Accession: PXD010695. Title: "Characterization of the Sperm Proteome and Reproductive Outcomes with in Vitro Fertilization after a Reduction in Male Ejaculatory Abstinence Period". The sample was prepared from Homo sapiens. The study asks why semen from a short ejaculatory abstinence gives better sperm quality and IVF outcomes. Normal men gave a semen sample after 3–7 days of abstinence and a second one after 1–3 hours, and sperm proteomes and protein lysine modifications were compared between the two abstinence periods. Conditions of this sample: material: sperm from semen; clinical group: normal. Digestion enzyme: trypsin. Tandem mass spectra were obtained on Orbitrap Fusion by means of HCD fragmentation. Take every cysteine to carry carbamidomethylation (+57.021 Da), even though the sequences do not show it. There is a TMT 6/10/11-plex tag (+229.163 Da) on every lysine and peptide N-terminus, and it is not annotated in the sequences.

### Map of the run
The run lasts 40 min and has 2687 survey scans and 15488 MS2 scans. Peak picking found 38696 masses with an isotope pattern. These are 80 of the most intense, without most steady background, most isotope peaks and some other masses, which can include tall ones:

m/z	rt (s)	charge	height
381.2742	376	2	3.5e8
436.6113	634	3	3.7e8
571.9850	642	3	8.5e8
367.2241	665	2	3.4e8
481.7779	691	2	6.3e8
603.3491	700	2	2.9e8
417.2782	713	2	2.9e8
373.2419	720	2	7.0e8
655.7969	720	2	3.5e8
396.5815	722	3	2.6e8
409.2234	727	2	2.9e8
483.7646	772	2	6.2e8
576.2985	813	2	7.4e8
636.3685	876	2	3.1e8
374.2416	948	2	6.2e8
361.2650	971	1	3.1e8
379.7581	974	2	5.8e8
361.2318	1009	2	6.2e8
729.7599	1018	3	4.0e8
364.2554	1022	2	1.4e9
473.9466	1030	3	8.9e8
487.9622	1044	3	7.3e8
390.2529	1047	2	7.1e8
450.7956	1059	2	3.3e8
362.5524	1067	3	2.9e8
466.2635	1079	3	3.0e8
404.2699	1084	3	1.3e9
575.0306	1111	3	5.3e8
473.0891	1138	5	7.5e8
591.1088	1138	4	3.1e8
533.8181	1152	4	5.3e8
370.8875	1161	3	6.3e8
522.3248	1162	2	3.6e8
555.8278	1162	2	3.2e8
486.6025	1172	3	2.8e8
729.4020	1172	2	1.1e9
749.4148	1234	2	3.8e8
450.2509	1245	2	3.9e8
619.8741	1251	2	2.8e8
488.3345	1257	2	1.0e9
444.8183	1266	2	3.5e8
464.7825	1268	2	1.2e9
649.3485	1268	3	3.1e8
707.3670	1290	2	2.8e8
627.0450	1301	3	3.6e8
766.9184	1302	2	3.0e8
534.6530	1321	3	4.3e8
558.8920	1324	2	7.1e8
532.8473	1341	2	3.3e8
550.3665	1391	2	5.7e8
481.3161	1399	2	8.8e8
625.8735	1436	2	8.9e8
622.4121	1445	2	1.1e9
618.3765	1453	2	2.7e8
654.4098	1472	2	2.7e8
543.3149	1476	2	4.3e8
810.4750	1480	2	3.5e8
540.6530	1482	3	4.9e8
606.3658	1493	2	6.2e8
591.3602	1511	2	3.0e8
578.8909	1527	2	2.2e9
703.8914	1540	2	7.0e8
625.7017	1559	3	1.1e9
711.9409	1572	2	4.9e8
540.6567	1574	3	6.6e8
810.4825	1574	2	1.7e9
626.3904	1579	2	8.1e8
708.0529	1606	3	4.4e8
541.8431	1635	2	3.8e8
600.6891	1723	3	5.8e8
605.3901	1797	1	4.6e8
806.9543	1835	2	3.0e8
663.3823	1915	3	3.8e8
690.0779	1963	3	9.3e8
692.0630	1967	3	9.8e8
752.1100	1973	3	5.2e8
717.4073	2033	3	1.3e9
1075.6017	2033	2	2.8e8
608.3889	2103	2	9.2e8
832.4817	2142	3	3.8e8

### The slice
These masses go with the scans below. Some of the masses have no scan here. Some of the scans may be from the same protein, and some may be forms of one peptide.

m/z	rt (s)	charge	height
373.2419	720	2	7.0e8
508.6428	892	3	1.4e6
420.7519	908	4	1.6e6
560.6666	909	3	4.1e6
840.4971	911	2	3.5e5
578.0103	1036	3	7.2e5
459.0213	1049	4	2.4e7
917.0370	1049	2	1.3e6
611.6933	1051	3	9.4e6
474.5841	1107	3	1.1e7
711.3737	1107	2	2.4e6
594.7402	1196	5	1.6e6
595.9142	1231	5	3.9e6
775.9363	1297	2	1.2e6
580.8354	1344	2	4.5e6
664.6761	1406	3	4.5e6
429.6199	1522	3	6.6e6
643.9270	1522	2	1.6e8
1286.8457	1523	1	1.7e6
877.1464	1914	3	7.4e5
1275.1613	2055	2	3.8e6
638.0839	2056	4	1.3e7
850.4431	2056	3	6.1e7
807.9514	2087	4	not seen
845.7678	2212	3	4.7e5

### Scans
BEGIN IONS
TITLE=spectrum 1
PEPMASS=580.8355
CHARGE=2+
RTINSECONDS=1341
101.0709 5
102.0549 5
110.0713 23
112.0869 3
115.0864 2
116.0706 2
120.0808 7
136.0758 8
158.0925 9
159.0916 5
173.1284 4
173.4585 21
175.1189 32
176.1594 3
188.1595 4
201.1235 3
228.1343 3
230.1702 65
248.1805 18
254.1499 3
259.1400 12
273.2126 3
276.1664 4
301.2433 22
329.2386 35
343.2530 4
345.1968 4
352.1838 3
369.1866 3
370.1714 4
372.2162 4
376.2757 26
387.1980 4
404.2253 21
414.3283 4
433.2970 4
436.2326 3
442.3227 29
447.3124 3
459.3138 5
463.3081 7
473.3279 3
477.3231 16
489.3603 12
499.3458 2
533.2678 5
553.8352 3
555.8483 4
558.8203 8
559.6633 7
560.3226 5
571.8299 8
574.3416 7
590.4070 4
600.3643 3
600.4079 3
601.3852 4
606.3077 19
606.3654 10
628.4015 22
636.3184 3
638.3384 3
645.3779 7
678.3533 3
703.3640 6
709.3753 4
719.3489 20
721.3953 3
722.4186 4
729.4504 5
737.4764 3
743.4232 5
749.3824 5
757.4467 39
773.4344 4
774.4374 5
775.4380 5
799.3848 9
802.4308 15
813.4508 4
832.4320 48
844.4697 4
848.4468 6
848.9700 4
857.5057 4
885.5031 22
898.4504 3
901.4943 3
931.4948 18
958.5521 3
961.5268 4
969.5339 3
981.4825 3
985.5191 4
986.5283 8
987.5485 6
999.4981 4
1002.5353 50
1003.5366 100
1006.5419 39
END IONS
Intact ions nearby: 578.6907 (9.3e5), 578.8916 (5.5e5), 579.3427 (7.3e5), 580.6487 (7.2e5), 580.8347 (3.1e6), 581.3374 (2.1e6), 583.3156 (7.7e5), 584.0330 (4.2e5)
Ions assigned: 175.1189 (y1 +R); 276.1664 (y2 +T); 404.2253 (y3 +Q); 533.2678 (y4 +E); 719.3489 (y5 +W); 832.4320 (y6 +I); 329.2386 (b1 +V); 442.3227 (b2 +I); 628.4015 (b3 +W); 757.4467 (b4 +E); 885.5031 (b5 +Q); 158.0925 (y1-NH3); 259.1400 (y2-NH3); 387.1980 (y3-NH3); 301.2433 (a1); 414.3283 (a2); 600.4079 (a3); 729.4504 (a4); 857.5057 (a5); 571.8299 (precursor-H2O++); 101.0709 (imm Q); 102.0549 (imm E); 112.0869 (imm R-NH3); 159.0916 (imm W); 230.1702 (intact tag)
Candidate: VIWEQTR
How sure: high, 99%
Protein: Transient receptor potential cation channel subfamily M member 8 (TRPM8, Q7Z2W7)
Likely co-fragmented peptide: FNDPVVQADM[Oxidation]K/3 at m/z 579.98, with 376.2757 (y1); 606.3077 (b3); 638.3384 (y3); 703.3640 (b4); 709.3753 (y4); 802.4308 (b5); 901.4943 (b6)

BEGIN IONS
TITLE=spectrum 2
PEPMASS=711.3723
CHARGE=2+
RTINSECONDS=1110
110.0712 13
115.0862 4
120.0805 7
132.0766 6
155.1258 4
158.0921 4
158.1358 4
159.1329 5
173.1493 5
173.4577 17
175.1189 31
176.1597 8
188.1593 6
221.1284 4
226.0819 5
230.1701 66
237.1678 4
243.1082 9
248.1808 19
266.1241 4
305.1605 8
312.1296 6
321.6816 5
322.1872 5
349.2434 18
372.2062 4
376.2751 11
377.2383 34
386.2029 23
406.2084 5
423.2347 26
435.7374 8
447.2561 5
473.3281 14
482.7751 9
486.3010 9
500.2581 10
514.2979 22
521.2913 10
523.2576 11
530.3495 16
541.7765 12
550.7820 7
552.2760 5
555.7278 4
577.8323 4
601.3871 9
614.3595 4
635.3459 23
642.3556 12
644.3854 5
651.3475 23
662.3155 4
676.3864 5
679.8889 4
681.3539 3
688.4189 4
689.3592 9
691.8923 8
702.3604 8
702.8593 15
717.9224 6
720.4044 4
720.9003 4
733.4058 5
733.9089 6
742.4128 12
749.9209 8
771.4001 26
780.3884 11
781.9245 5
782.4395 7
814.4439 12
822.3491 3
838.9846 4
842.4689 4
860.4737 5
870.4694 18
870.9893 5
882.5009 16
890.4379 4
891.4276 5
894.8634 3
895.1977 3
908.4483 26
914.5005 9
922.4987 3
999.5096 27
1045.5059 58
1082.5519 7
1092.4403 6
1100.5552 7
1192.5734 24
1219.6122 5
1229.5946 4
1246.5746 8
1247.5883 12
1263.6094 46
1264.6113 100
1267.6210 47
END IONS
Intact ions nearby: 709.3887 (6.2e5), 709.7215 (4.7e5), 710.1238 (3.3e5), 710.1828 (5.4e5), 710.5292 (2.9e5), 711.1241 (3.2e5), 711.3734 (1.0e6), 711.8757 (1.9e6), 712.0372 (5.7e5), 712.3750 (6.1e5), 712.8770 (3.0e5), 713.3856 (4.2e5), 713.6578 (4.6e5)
Ions assigned: 175.1189 (y1 +R); 322.1872 (y2 +F); 423.2347 (y3 +T); 552.2760 (y4 +E); 651.3475 (y5 +V); 780.3884 (y6 +E); 908.4483 (y7 +Q); 1045.5059 (y8 +H); 523.2576 (y8++); 377.2383 (b1 +F); 514.2979 (b2 +H); 642.3556 (b3 +Q); 771.4001 (b4 +E); 386.2029 (b4++); 870.4694 (b5 +V); 435.7374 (b5++); 999.5096 (b6 +E); 500.2581 (b6++); 1100.5552 (b7 +T); 550.7820 (b7++); 158.0921 (y1-NH3); 305.1605 (y2-NH3); 406.2084 (y3-NH3); 890.4379 (y7-H2O); 891.4276 (y7-NH3); 1082.5519 (b7-H2O); 541.7765 (b7-H2O++); 349.2434 (a1); 486.3010 (a2); 614.3595 (a3); 842.4689 (a5); 702.3604 (precursor-H2O++); 702.8593 (precursor-NH3++); 266.1241 (int. HQ); 110.0712 (imm H); 120.0805 (imm F); 230.1701 (intact tag)
Candidate: FHQEVETFR
How sure: high, 99%
Protein: Islet cell autoantigen 1 (ICA1, Q05084)

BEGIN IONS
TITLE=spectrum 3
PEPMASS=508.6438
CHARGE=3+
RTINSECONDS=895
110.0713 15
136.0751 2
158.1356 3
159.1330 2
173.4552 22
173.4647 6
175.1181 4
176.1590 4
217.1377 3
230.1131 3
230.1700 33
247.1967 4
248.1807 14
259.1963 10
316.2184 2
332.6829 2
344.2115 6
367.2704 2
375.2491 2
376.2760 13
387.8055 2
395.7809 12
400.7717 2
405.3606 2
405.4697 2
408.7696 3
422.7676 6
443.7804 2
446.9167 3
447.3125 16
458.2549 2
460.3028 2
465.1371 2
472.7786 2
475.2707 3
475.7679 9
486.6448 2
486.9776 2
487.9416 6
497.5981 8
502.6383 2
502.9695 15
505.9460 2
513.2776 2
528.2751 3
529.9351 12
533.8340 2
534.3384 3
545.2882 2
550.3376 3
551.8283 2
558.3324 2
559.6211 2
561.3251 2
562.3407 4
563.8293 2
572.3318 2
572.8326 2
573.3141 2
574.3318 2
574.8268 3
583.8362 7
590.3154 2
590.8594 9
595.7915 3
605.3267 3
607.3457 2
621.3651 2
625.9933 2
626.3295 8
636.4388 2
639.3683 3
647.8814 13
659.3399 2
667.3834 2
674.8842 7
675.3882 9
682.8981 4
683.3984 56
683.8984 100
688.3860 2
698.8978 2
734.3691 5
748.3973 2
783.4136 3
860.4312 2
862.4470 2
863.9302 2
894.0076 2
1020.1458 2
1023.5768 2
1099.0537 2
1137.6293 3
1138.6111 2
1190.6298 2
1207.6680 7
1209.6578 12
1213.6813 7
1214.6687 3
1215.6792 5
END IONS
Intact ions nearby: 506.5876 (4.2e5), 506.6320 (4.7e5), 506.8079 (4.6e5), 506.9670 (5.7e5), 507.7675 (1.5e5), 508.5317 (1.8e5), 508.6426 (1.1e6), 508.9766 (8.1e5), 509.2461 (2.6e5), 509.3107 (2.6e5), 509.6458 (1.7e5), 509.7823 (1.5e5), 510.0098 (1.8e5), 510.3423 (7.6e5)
Ions assigned: 376.2760 (y1 +K); 367.2704 (y2++ +K); 395.7809 (y3++ +G); 460.3028 (y4++ +E); 533.8340 (y5++ +F); 590.8594 (y6++ +N); 344.2115 (b1 +N); 458.2549 (b2 +N); 605.3267 (b3 +F); 734.3691 (b4 +E); 574.8268 (b6++ +GK); 316.2184 (a1); 502.6383 (precursor-H2O+++); 502.9695 (precursor-NH3+++); 230.1700 (intact tag)
Candidate: NNFEGKK
How sure: fairly high, 90%
Protein: Molybdopterin synthase catalytic subunit (MOCS2, O96007)

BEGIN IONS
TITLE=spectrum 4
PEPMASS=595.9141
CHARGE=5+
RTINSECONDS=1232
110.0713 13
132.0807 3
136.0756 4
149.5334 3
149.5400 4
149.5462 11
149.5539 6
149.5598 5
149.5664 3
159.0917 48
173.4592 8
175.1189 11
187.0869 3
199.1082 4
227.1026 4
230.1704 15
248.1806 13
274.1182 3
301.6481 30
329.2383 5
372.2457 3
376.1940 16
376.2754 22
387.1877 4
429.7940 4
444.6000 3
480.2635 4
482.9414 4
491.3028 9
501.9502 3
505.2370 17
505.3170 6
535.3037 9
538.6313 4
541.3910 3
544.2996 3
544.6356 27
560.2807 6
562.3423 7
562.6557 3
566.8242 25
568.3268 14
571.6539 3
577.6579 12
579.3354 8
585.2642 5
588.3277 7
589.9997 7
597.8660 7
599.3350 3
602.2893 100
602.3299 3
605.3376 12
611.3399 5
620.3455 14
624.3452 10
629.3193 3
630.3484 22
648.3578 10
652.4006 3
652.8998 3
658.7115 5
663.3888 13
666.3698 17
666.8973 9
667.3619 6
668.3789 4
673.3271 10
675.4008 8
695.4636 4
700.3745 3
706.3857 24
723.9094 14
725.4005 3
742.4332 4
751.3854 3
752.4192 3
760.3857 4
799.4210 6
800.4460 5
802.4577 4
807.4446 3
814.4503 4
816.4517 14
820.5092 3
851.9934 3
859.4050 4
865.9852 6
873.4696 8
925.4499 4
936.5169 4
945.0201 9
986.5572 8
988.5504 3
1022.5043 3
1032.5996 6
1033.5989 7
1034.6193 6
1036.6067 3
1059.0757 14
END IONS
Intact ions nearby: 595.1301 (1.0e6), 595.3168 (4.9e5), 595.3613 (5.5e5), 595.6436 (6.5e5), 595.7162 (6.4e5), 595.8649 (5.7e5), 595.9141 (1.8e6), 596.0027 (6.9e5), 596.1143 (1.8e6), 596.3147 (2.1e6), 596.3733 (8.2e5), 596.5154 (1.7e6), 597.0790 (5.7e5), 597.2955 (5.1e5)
Ions assigned: 175.1189 (y1 +R); 376.1940 (y3 +SN); 505.2370 (y4 +E); 602.2893 (y5 +P); 301.6481 (y5++); 673.3271 (y6 +A); 859.4050 (y7 +W); 329.2383 (b1 +V); 597.8660 (b6++); 444.6000 (b7+++ +H); 723.9094 (b8++ +N[Deamidated]); 482.9414 (b8+++); 752.4192 (b9++ +G); 501.9502 (b9+++); 816.4517 (b10++ +Q); 544.6356 (b10+++); 865.9852 (b11++ +V); 577.6579 (b11+++); 611.3399 (b12+++ +T); 945.0201 (b13++ +G); 630.3484 (b13+++); 1059.0757 (b15++ +ID); 706.3857 (b15+++); 585.2642 (y5-NH3); 807.4446 (b10-H2O++); 199.1082 (int. PE-CO); 227.1026 (int. PE); 387.1877 (int. TGID); 110.0713 (imm H); 159.0917 (imm W); 230.1704 (intact tag)
Candidate: VHELKEHN[Deamidated]GQVTGIDWAPESNR
How sure: fairly high, 90%
Protein: Actin-related protein 2/3 complex subunit 1B (ARPC1B, O15143)

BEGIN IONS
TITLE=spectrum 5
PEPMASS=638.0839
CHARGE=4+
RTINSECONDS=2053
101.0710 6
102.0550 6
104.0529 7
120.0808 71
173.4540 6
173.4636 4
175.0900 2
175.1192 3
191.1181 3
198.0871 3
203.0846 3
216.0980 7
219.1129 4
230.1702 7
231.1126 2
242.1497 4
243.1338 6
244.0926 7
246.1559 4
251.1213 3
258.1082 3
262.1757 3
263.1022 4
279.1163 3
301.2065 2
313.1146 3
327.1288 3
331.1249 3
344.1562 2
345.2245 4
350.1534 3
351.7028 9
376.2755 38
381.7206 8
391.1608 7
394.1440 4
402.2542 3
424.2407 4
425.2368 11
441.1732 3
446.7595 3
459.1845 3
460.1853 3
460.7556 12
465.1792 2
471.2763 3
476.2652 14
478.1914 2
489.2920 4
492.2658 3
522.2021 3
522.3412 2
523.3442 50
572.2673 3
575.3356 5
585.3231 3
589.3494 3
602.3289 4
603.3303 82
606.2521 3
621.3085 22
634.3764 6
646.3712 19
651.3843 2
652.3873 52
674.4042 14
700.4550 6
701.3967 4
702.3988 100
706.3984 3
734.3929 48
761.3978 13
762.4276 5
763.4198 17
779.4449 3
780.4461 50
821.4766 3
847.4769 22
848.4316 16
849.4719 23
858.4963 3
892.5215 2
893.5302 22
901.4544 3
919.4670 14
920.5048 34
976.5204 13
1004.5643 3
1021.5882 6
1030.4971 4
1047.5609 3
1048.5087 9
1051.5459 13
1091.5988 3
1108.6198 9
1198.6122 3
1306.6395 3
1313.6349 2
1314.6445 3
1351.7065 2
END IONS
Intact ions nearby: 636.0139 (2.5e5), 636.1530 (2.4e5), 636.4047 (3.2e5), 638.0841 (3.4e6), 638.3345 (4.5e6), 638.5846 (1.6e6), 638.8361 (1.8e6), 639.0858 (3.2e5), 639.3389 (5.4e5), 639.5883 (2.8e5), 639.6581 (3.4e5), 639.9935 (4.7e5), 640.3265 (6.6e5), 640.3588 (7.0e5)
Ions assigned: 376.2755 (y1 +K); 523.3442 (y2 +F); 262.1757 (y2++); 652.3873 (y3 +E); 780.4461 (y4 +Q); 893.5302 (y5 +I); 1021.5882 (y6 +Q); 1108.6198 (y7 +S); 1351.7065 (y9 +DQ); 301.2065 (b1 +A); 402.2542 (b2 +T); 489.2920 (b3 +S); 603.3303 (b4 +N); 702.3988 (b5 +V); 849.4719 (b6 +F); 920.5048 (b7 +A); 1051.5459 (b8 +M); 1198.6122 (b9 +F); 1313.6349 (b10 +D); 634.3764 (y3-H2O); 763.4198 (y4-NH3); 381.7206 (y4-H2O++); 1004.5643 (y6-NH3); 1091.5988 (y7-NH3); 471.2763 (b3-H2O); 585.3231 (b4-H2O); 575.3356 (a4); 674.4042 (a5); 821.4766 (a6); 175.0900 (int. AM-CO); 191.1181 (int. FA-CO); 198.0871 (int. QS-H2O); 203.0846 (int. AM); 216.0980 (int. QS); 219.1129 (int. FA); 242.1497 (int. QI); 244.0926 (int. DQ); 251.1213 (int. MF-CO); 258.1082 (int. QE); 263.1022 (int. FD); 279.1163 (int. MF); 313.1146 (int. DQS-H2O); 331.1249 (int. DQS); 344.1562 (int. QSQ); 350.1534 (int. FAM); 391.1608 (int. FDQ); 394.1440 (int. MFD); 459.1845 (int. DQSQ); 465.1792 (int. AMFD); 478.1914 (int. FDQS); 522.2021 (int. MFDQ); 101.0710 (imm Q); 102.0550 (imm E); 104.0529 (imm M); 120.0808 (imm F); 230.1702 (intact tag); 1314.6445 (b10 M+1)
Candidate: ATSNVFAMFDQSQIQEFK
How sure: high, 99%
Protein: Myosin regulatory light polypeptide 9 (MYL9, P24844) (or a close relative)

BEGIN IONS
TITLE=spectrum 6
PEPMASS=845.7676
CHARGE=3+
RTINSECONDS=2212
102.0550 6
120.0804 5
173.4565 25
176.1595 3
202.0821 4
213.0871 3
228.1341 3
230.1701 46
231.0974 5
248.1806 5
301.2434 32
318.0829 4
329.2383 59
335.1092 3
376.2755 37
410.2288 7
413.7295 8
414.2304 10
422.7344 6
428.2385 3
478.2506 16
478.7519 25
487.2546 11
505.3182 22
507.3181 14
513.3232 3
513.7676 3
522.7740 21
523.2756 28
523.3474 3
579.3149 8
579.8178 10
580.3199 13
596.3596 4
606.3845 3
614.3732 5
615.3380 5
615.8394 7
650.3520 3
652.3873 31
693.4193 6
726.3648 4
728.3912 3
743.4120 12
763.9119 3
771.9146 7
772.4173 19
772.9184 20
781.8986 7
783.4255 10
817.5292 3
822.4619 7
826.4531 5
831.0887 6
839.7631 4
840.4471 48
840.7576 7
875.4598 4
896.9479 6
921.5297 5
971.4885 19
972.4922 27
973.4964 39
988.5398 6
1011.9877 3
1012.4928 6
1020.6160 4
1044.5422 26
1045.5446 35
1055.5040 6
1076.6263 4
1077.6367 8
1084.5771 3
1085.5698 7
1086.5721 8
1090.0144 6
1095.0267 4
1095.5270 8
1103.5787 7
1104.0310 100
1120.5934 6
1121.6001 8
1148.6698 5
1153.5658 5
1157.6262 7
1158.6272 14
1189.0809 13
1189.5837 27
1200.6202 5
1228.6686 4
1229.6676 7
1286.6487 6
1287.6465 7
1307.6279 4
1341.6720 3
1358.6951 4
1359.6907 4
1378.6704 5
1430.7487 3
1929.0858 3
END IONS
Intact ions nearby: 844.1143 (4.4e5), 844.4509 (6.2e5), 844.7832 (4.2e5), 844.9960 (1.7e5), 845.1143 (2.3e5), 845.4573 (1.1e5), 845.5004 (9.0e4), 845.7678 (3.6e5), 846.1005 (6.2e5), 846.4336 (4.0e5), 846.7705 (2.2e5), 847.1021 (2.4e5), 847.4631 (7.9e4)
Ions assigned: -
Candidate: none found

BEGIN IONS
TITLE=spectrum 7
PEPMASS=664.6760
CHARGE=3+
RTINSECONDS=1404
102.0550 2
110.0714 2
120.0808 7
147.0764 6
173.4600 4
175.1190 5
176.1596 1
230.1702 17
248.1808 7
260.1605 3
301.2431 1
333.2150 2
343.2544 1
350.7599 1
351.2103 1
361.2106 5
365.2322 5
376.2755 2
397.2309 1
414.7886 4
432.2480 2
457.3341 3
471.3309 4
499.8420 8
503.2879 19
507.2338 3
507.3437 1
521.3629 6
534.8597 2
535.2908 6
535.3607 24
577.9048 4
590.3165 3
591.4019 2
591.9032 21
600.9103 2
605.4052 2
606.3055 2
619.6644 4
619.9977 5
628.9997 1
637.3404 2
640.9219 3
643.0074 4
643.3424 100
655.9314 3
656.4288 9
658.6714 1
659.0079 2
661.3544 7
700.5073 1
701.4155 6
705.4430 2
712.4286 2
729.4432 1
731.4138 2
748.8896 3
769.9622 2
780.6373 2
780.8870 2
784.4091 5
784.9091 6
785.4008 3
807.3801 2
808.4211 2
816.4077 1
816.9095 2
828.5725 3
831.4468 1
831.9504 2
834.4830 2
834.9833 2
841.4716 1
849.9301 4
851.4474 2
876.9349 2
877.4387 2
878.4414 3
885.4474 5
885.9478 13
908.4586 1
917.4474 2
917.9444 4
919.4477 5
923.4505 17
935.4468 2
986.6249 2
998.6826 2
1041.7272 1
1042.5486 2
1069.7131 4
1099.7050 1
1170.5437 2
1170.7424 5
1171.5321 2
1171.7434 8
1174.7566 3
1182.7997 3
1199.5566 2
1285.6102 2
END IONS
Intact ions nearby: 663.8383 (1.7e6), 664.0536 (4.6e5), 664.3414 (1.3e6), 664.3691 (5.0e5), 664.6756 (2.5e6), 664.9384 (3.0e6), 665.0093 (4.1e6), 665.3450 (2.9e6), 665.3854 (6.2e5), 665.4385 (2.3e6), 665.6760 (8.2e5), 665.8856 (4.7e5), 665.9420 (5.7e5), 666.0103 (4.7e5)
Ions assigned: 175.1190 (y1 +R); 397.2309 (y4++ +NM[Oxidation]K); 535.2908 (y6++ +FE); 780.8870 (y11++); 816.4077 (y12++ +A); 361.2106 (b1 +M); 432.2480 (b2 +A); 590.3165 (b4 +GT); 661.3544 (b5 +A); 808.4211 (b6 +F); 923.4505 (b7 +D); 1199.5566 (b9 +FE); 365.2322 (y4-CH4SO++); 503.2879 (y6-CH4SO++); 748.8896 (y11-CH4SO++); 784.4091 (y12-CH4SO++); 643.3424 (b5-H2O); 333.2150 (a1); 658.6714 (precursor-H2O+++); 102.0550 (imm E); 120.0808 (imm F); 230.1702 (intact tag); 659.0079 (precursor-H2O+++ M+1); 784.9091 (y12-CH4SO++ M+1); 816.9095 (y12++ M+1)
Candidate: MAGTAFDFENM[Oxidation]KR
How sure: high, 99%
Protein: Rab GDP dissociation inhibitor alpha (GDI1, P31150)
Likely co-fragmented peptide: LKQIGALQ/2 at m/z 664.94, with 147.0764 (y1); 260.1605 (y2); 700.5073 (b2); 828.5725 (b3); 986.6249 (y7); 998.6826 (b5); 1069.7131 (b6); 1182.7997 (b7)

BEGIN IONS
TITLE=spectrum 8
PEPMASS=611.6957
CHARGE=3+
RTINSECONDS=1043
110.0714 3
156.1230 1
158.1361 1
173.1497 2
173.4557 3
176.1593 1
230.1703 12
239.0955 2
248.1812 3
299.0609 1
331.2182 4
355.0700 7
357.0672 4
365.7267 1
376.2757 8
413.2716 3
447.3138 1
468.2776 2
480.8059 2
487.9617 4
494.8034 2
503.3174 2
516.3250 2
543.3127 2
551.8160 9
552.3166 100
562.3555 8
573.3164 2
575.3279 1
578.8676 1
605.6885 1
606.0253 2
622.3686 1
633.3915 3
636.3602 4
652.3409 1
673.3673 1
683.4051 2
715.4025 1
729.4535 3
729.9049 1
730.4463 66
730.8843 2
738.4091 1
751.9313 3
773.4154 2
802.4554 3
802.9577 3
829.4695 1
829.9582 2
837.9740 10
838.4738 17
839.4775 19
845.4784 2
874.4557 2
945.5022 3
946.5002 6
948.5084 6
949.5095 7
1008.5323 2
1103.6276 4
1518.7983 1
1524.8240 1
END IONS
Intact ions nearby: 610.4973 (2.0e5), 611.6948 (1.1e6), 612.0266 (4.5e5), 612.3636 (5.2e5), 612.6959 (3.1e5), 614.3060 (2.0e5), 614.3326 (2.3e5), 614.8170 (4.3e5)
Ions assigned: 376.2757 (y1 +K); 562.3555 (y2 +W); 633.3915 (y3 +A); 730.4463 (y4 +P); 365.7267 (y4++); 845.4784 (y5 +D); 1008.5323 (y6 +Y); 683.4051 (y7++ +K); 751.9313 (y8++ +H); 331.2182 (b1 +T); 468.2776 (b2 +H); 413.2716 (b3++ +K); 494.8034 (b4++ +Y); 1103.6276 (b5 +D); 552.3166 (b5++); 636.3602 (b7++ +PA); 543.3127 (b5-H2O++); 605.6885 (precursor-H2O+++); 773.4154 (int. HKYD); 110.0714 (imm H); 230.1703 (intact tag); 606.0253 (precursor-H2O+++ M+1)
Candidate: THKYDPAWK
How sure: high, 99%
Protein: Gastricsin (PGC, P20142)

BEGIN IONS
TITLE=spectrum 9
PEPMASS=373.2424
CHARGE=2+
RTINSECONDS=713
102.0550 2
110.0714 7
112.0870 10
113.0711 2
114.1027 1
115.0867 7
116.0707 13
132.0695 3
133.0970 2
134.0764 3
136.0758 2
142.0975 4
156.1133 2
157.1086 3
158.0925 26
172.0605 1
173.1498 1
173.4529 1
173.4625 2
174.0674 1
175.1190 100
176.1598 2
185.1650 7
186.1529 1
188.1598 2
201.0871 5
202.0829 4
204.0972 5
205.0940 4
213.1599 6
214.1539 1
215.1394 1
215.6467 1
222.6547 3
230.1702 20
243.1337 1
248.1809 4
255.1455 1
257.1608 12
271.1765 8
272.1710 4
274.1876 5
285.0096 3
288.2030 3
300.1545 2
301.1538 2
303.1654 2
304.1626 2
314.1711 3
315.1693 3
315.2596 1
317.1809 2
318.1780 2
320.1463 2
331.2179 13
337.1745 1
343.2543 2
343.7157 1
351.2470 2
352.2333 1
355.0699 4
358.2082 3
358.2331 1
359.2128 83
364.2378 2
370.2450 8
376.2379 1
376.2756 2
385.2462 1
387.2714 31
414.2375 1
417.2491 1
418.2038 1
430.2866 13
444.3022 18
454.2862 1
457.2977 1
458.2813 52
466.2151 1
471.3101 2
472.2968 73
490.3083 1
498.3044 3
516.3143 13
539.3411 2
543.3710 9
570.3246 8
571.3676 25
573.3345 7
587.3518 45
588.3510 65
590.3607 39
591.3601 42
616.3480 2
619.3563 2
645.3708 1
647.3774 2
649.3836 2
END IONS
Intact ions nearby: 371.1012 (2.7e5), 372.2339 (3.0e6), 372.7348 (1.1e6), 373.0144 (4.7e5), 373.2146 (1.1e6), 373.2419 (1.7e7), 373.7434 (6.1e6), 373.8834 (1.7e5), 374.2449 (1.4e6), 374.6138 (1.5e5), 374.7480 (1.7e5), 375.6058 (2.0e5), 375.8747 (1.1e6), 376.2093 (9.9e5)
Ions assigned: -
Candidate: no peptide assigned

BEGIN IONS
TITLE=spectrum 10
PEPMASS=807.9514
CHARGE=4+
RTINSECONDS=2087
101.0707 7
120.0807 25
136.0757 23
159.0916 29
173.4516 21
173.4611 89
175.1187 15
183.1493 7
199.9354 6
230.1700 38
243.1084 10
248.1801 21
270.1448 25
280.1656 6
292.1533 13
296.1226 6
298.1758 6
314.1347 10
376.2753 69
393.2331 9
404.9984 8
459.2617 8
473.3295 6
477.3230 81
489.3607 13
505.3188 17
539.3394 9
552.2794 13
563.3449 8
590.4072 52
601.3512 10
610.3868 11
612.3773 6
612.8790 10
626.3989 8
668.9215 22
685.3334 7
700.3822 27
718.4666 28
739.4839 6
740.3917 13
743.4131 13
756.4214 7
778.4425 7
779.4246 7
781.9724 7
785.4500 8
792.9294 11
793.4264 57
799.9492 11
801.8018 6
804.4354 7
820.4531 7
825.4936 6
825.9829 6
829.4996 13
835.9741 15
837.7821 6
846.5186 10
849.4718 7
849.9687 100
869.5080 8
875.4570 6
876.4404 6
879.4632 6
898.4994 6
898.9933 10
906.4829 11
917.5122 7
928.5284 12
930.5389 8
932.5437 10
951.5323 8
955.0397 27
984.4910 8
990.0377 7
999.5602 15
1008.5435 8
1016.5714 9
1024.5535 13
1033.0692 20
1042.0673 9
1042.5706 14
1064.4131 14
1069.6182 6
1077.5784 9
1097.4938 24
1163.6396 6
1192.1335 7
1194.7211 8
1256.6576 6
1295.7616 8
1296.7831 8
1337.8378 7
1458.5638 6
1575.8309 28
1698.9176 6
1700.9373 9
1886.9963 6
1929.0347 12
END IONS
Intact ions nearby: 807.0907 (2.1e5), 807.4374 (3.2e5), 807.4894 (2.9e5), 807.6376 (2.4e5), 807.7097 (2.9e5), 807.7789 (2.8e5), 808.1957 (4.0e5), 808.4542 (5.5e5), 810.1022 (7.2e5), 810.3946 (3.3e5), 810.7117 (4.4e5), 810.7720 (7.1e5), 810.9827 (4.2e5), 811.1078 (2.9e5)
Ions assigned: 376.2753 (y1 +K); 477.3230 (y2 +T); 590.4072 (y3 +I); 718.4666 (y4 +Q); 846.5186 (y5 +Q); 393.2331 (b1 +Y); 700.3822 (b7++); 793.4264 (b8++ +W); 1698.9176 (b9 +L); 849.9687 (b9++); 898.4994 (b10++ +P); 955.0397 (b11++ +I); 1042.0673 (b13++ +SS); 1192.1335 (b15++ +WN); 829.4996 (y5-NH3); 990.0377 (b12-NH3++); 1033.0692 (b13-H2O++); 243.1084 (int. NQ); 280.1656 (int. PIS-H2O); 298.1758 (int. PIS); 685.3334 (int. PISSWN); 820.4531 (int. KFEW); 101.0707 (imm Q); 120.0807 (imm F); 136.0757 (imm Y); 159.0916 (imm W); 230.1700 (intact tag); 898.9933 (b10++ M+1); 1042.5706 (b13++ M+1)
Candidate: YFPEKFEWLPISSWNQQITK
How sure: high, 99%
Protein: Ubiquitin carboxyl-terminal hydrolase 40 (USP40, Q9NVE5)

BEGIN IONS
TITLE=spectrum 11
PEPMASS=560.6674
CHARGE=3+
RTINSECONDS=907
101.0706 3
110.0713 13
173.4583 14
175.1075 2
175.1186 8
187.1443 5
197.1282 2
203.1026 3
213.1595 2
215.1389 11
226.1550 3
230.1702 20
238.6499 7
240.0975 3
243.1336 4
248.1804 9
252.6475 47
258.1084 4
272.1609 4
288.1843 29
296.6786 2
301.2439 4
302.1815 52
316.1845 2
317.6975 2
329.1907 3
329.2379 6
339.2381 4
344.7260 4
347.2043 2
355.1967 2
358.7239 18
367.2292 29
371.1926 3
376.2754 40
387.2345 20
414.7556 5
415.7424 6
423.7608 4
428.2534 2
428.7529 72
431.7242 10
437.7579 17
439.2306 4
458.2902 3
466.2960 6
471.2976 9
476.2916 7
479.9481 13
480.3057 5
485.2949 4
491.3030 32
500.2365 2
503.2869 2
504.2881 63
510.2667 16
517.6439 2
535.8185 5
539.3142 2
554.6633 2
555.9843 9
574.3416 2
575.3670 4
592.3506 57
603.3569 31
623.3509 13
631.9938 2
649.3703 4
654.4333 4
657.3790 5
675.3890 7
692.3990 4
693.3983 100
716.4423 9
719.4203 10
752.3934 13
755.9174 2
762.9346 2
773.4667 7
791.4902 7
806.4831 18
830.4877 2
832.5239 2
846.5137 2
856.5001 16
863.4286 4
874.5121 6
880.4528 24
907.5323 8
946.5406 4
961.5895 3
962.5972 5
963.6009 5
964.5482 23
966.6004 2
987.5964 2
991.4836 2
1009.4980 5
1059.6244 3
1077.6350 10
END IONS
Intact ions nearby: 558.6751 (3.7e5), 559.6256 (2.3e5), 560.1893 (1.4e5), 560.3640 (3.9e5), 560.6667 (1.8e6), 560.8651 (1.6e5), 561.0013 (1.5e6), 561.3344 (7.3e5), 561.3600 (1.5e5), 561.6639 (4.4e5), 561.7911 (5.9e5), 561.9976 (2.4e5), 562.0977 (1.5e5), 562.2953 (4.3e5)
Ions assigned: 376.2754 (y1 +K); 491.3030 (y2 +D); 592.3506 (y3 +T); 296.6786 (y3++); 693.3983 (y4 +T); 347.2043 (y4++); 806.4831 (y5 +I); 907.5323 (y6 +T); 964.5482 (y7 +G); 1077.6350 (y8 +L); 657.3790 (y10++ +HV); 367.2292 (b1 +H); 504.2881 (b2 +H); 252.6475 (b2++); 603.3569 (b3 +V); 302.1815 (b3++); 716.4423 (b4 +L); 358.7239 (b4++); 773.4667 (b5 +G); 387.2345 (b5++); 874.5121 (b6 +T); 437.7579 (b6++); 987.5964 (b7 +I); 574.3416 (y3-H2O); 675.3890 (y4-H2O); 946.5406 (y7-H2O); 1059.6244 (y8-H2O); 856.5001 (b6-H2O); 428.7529 (b6-H2O++); 485.2949 (b7-H2O++); 535.8185 (b8-H2O++); 339.2381 (a1); 476.2916 (a2); 575.3670 (a3); 846.5137 (a6); 554.6633 (precursor-H2O+++); 175.1075 (int. TT-CO); 187.1443 (int. TI-CO); 197.1282 (int. TI-H2O); 203.1026 (int. TT); 213.1595 (int. VL); 215.1389 (int. TI); 272.1609 (int. LGT); 316.1845 (int. TIT); 110.0713 (imm H); 230.1702 (intact tag)
Candidate: HHVLGTITTDK
How sure: high, 99%
Protein: BOS complex subunit NOMO1 (NOMO1, Q15155) (or a close relative)

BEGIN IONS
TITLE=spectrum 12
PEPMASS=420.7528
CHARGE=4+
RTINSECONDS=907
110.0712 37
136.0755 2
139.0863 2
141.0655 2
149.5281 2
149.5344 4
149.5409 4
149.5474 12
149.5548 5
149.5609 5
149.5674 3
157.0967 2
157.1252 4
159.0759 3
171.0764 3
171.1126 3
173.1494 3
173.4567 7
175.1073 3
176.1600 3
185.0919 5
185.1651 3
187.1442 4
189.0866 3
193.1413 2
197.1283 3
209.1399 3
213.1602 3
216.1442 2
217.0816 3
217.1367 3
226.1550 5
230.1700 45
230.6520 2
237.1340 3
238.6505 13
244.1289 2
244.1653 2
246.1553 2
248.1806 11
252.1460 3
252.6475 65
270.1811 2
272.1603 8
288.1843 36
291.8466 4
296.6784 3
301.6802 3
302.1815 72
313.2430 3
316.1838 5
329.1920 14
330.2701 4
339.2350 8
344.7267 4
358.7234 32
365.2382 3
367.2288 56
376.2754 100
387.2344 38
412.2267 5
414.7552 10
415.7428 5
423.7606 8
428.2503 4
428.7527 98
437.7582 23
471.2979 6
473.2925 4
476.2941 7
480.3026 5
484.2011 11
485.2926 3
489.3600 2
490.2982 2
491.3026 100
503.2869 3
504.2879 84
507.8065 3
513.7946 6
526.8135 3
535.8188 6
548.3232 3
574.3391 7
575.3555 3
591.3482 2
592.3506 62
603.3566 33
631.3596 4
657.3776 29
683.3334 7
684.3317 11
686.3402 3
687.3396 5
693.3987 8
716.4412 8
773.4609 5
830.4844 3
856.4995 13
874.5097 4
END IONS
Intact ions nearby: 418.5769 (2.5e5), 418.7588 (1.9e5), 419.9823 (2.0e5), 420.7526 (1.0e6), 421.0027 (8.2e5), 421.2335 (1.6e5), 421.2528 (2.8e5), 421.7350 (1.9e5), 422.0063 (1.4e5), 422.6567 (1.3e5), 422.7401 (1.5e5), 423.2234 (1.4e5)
The same neutral mass as scan 11, in a different charge state and at about the same time. Recurring here: scan 11's b5++, b6, b6++, y1, y2, y3, y3++ and y4.
Ions assigned: 376.2754 (y1 +K); 491.3026 (y2 +D); 246.1553 (y2++); 592.3506 (y3 +T); 296.6784 (y3++); 693.3987 (y4 +T); 367.2288 (b1 +H); 504.2879 (b2 +H); 252.6475 (b2++); 603.3566 (b3 +V); 302.1815 (b3++); 716.4412 (b4 +L); 358.7234 (b4++); 773.4609 (b5 +G); 387.2344 (b5++); 874.5097 (b6 +T); 437.7582 (b6++); 473.2925 (y2-H2O); 574.3391 (y3-H2O); 856.4995 (b6-H2O); 428.7527 (b6-H2O++); 485.2926 (b7-H2O++); 535.8188 (b8-H2O++); 339.2350 (a1); 476.2941 (a2); 575.3555 (a3); 141.0655 (int. GT-H2O); 159.0759 (int. GT); 171.1126 (int. LG); 185.1651 (int. VL-CO); 189.0866 (int. TD-CO); 209.1399 (int. HV-CO); 213.1602 (int. VL); 217.0816 (int. TD); 237.1340 (int. HV); 270.1811 (int. VLG); 272.1603 (int. LGT); 316.1838 (int. TIT); 110.0712 (imm H); 230.1700 (intact tag)
Candidate: HHVLGTITTDK
How sure: high, 99%
Protein: BOS complex subunit NOMO1 (NOMO1, Q15155) (or a close relative)

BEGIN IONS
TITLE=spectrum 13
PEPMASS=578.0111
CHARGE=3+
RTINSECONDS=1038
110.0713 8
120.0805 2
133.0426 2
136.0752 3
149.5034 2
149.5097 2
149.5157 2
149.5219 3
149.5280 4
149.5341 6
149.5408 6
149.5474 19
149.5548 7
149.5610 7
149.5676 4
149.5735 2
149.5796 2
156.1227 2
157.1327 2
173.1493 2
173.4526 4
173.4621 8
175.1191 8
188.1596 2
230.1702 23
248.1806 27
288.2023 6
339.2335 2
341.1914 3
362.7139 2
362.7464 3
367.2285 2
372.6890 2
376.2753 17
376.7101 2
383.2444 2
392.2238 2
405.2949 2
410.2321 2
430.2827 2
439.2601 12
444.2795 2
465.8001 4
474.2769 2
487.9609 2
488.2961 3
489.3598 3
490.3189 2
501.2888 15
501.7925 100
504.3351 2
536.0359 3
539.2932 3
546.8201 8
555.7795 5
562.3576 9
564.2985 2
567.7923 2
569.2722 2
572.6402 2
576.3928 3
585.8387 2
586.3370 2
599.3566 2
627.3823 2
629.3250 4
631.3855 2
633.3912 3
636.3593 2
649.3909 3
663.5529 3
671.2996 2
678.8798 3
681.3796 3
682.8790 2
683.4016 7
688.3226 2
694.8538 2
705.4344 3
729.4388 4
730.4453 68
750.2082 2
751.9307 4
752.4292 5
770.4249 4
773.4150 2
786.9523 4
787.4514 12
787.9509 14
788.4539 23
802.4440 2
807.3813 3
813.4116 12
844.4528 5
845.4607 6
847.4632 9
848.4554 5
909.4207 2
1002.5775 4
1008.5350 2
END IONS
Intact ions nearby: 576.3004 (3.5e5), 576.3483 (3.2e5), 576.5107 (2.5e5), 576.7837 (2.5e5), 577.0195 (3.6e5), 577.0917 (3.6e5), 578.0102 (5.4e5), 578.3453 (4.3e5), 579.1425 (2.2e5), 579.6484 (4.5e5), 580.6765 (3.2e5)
Relative to scan 8, this peptide measures about 101.05 Da lighter. The peaks in common include that scan's y1, y2, y3, y4, y6 and y7++. Shifted by that mass, divided by the ion's charge: scan 8's b2 to 367.2285 (b1 here), b3++ to 362.7464 (b2++ here), b4++ to 444.2795 (b3++ here), b5 to 1002.5775 (b4 here), b5++ to 501.7925 (b4++ here).
Ions assigned: 376.2753 (y1 +K); 562.3576 (y2 +W); 633.3912 (y3 +A); 730.4453 (y4 +P); 1008.5350 (y6 +YD); 683.4016 (y7++ +K); 367.2285 (b1 +H); 362.7464 (b2++ +K); 444.2795 (b3++ +Y); 1002.5775 (b4 +D); 501.7925 (b4++); 585.8387 (b6++ +PA); 678.8798 (b7++ +W); 339.2335 (a1); 636.3593 (int. KYD); 110.0713 (imm H); 136.0752 (imm Y); 230.1702 (intact tag); 586.3370 (b6++ M+1)
Candidate: HKYDPAWK
How sure: high, 99%
Protein: Gastricsin (PGC, P20142)

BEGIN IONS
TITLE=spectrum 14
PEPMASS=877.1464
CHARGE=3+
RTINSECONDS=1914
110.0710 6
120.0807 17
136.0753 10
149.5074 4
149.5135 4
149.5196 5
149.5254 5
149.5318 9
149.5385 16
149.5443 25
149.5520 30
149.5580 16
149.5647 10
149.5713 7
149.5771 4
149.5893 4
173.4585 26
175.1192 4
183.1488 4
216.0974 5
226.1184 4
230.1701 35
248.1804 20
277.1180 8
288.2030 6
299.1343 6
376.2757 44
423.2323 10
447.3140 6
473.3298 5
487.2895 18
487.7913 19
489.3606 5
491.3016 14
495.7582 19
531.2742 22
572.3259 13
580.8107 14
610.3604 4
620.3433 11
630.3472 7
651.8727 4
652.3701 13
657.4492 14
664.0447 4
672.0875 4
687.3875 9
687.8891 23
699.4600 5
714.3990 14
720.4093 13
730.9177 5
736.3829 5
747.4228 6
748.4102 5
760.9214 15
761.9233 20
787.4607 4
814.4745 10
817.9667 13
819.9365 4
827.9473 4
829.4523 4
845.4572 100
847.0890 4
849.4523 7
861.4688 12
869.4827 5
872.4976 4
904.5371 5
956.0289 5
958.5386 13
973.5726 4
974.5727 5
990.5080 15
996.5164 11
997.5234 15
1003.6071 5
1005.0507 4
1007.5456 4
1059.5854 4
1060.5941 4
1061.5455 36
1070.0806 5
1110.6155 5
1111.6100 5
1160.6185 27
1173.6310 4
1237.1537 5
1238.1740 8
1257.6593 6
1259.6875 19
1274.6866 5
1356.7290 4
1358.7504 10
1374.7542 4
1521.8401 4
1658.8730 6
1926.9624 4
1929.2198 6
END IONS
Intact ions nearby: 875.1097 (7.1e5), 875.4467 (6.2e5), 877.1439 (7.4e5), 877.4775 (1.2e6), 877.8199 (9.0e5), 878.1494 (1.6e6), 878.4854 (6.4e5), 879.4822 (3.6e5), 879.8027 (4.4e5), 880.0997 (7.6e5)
Ions assigned: 376.2757 (y1 +K); 491.3016 (y2 +D); 720.4093 (y4 +TQ); 849.4523 (y5 +E); 996.5164 (y6 +F); 973.5726 (b5); 487.2895 (b5++); 1060.5941 (b6 +S); 651.8727 (b8++ +LE); 687.3875 (b9++ +A); 760.9214 (b10++ +F); 1070.0806 (b15++); 819.9365 (y12-H2O++); 1356.7290 (b9-NH3); 997.5234 (b14-NH3++); 120.0807 (imm F); 230.1701 (intact tag); 487.7913 (b5++ M+1); 974.5727 (b5 M+1)
Candidate: EKAAN[Deamidated]SLEAFIFETQDK
How sure: fairly high, 95%
Protein: Hypoxia up-regulated protein 1 (HYOU1, Q9Y4L1)

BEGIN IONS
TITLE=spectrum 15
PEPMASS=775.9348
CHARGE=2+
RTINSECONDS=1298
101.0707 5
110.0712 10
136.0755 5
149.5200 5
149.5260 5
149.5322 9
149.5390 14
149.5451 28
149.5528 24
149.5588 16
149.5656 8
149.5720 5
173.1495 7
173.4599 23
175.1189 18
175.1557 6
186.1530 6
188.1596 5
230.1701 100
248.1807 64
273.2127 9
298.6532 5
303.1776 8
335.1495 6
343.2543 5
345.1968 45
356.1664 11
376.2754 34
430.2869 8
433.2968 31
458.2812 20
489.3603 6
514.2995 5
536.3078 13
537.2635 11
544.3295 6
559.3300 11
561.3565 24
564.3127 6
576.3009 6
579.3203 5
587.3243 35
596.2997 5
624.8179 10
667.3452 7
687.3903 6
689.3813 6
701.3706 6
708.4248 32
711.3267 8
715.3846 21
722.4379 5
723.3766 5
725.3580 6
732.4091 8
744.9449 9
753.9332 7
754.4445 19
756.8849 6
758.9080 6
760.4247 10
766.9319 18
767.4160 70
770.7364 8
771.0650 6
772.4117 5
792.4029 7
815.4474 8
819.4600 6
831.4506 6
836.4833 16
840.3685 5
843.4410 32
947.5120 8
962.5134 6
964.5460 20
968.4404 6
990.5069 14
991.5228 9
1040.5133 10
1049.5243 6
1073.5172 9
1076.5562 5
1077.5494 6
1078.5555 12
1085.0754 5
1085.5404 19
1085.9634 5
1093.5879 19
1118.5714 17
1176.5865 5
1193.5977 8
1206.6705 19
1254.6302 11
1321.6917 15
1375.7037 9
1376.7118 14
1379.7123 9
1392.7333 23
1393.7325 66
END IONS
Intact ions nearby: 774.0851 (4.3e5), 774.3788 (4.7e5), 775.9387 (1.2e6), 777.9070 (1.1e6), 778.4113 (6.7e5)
Ions assigned: 376.2754 (y1 +K); 433.2968 (y2 +G); 561.3565 (y3 +Q); 708.4248 (y4 +F); 836.4833 (y5 +Q); 964.5460 (y6 +Q); 1093.5879 (y7 +E); 1206.6705 (y8 +I); 345.1968 (b1 +D); 458.2812 (b2 +I); 587.3243 (b3 +E); 715.3846 (b4 +Q); 843.4410 (b5 +Q); 990.5069 (b6 +F); 1118.5714 (b7 +Q); 544.3295 (y3-NH3); 819.4600 (y5-NH3); 947.5120 (y6-NH3); 1076.5562 (y7-NH3); 430.2869 (a2); 559.3300 (a3); 687.3903 (a4); 815.4474 (a5); 962.5134 (a6); 766.9319 (precursor-H2O++); 767.4160 (precursor-NH3++); 101.0707 (imm Q); 230.1701 (intact tag)
Candidate: DIEQQFQGK
How sure: high, 99%
Protein: Ubiquitin carboxyl-terminal hydrolase 40 (USP40, Q9NVE5)

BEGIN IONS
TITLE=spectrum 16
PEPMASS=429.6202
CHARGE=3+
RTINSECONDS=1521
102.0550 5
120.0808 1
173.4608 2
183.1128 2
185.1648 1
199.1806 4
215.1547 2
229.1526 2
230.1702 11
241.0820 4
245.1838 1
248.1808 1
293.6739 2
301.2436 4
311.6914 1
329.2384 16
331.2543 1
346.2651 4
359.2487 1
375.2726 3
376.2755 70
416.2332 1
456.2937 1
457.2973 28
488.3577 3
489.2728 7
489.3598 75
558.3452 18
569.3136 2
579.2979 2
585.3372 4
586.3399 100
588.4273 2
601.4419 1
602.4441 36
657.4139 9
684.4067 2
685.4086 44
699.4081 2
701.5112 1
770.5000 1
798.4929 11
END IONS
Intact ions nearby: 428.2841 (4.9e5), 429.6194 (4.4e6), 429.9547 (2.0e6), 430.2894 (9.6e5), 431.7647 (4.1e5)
Ions assigned: 376.2755 (y1 +K); 489.3598 (y2 +L); 245.1838 (y2++); 602.4441 (y3 +L); 701.5112 (y4 +V); 329.2384 (b1 +V); 457.2973 (b2 +Q); 586.3399 (b3 +E); 685.4086 (b4 +V); 798.4929 (b5 +L); 359.2487 (y1-NH3); 569.3136 (b3-NH3); 301.2436 (a1); 558.3452 (a3); 657.4139 (a4); 770.5000 (a5); 102.0550 (imm E); 230.1702 (intact tag)
Candidate: VQEVLLK
How sure: high, 99%
Protein: Hypoxia up-regulated protein 1 (HYOU1, Q9Y4L1)

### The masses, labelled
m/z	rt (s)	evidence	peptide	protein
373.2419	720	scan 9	unknown	-
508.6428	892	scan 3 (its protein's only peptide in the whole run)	NNFEGKK	MOCS2 (rests on one peptide)
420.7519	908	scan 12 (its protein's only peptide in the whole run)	HHVLGTITTDK	NOMO1 (or a close relative) (rests on one peptide)
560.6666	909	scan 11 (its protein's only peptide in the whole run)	HHVLGTITTDK	NOMO1 (or a close relative) (rests on one peptide)
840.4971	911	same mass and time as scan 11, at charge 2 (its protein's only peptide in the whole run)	HHVLGTITTDK	NOMO1 (or a close relative) (rests on one peptide)
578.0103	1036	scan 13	HKYDPAWK	PGC
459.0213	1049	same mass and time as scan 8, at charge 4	THKYDPAWK	PGC
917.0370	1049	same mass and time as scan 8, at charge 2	THKYDPAWK	PGC
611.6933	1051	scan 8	THKYDPAWK	PGC
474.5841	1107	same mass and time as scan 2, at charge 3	FHQEVETFR	ICA1
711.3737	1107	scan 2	FHQEVETFR	ICA1
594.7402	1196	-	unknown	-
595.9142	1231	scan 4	VHELKEHN[Deamidated]GQVTGIDWAPESNR	ARPC1B
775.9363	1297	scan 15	DIEQQFQGK	USP40
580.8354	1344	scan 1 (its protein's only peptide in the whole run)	VIWEQTR	TRPM8 (rests on one peptide)
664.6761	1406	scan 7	MAGTAFDFENM[Oxidation]KR	GDI1
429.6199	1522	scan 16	VQEVLLK	HYOU1
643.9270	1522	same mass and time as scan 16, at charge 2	VQEVLLK	HYOU1
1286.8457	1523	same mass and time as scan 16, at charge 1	VQEVLLK	HYOU1
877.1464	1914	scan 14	EKAAN[Deamidated]SLEAFIFETQDK	HYOU1
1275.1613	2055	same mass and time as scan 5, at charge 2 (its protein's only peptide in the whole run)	ATSNVFAMFDQSQIQEFK	MYL9 (or a close relative) (rests on one peptide)
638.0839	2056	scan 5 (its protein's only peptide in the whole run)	ATSNVFAMFDQSQIQEFK	MYL9 (or a close relative) (rests on one peptide)
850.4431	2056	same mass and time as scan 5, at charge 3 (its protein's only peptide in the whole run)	ATSNVFAMFDQSQIQEFK	MYL9 (or a close relative) (rests on one peptide)
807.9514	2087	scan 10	YFPEKFEWLPISSWNQQITK	USP40
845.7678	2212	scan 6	unknown	-

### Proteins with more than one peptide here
- Scans 8 and 13: 2 peptides of Gastricsin (PGC, P20142). These scans cover residues 45-53 of its 388 residues.
- Scans 10 and 15: 2 peptides of Ubiquitin carboxyl-terminal hydrolase 40 (USP40, Q9NVE5). These scans cover residues 463-471 and 1122-1141 of its 1235 residues.
- Scans 14 and 16: 2 peptides of Hypoxia up-regulated protein 1 (HYOU1, Q9Y4L1). These scans cover residues 392-398 and 737-753 of its 999 residues.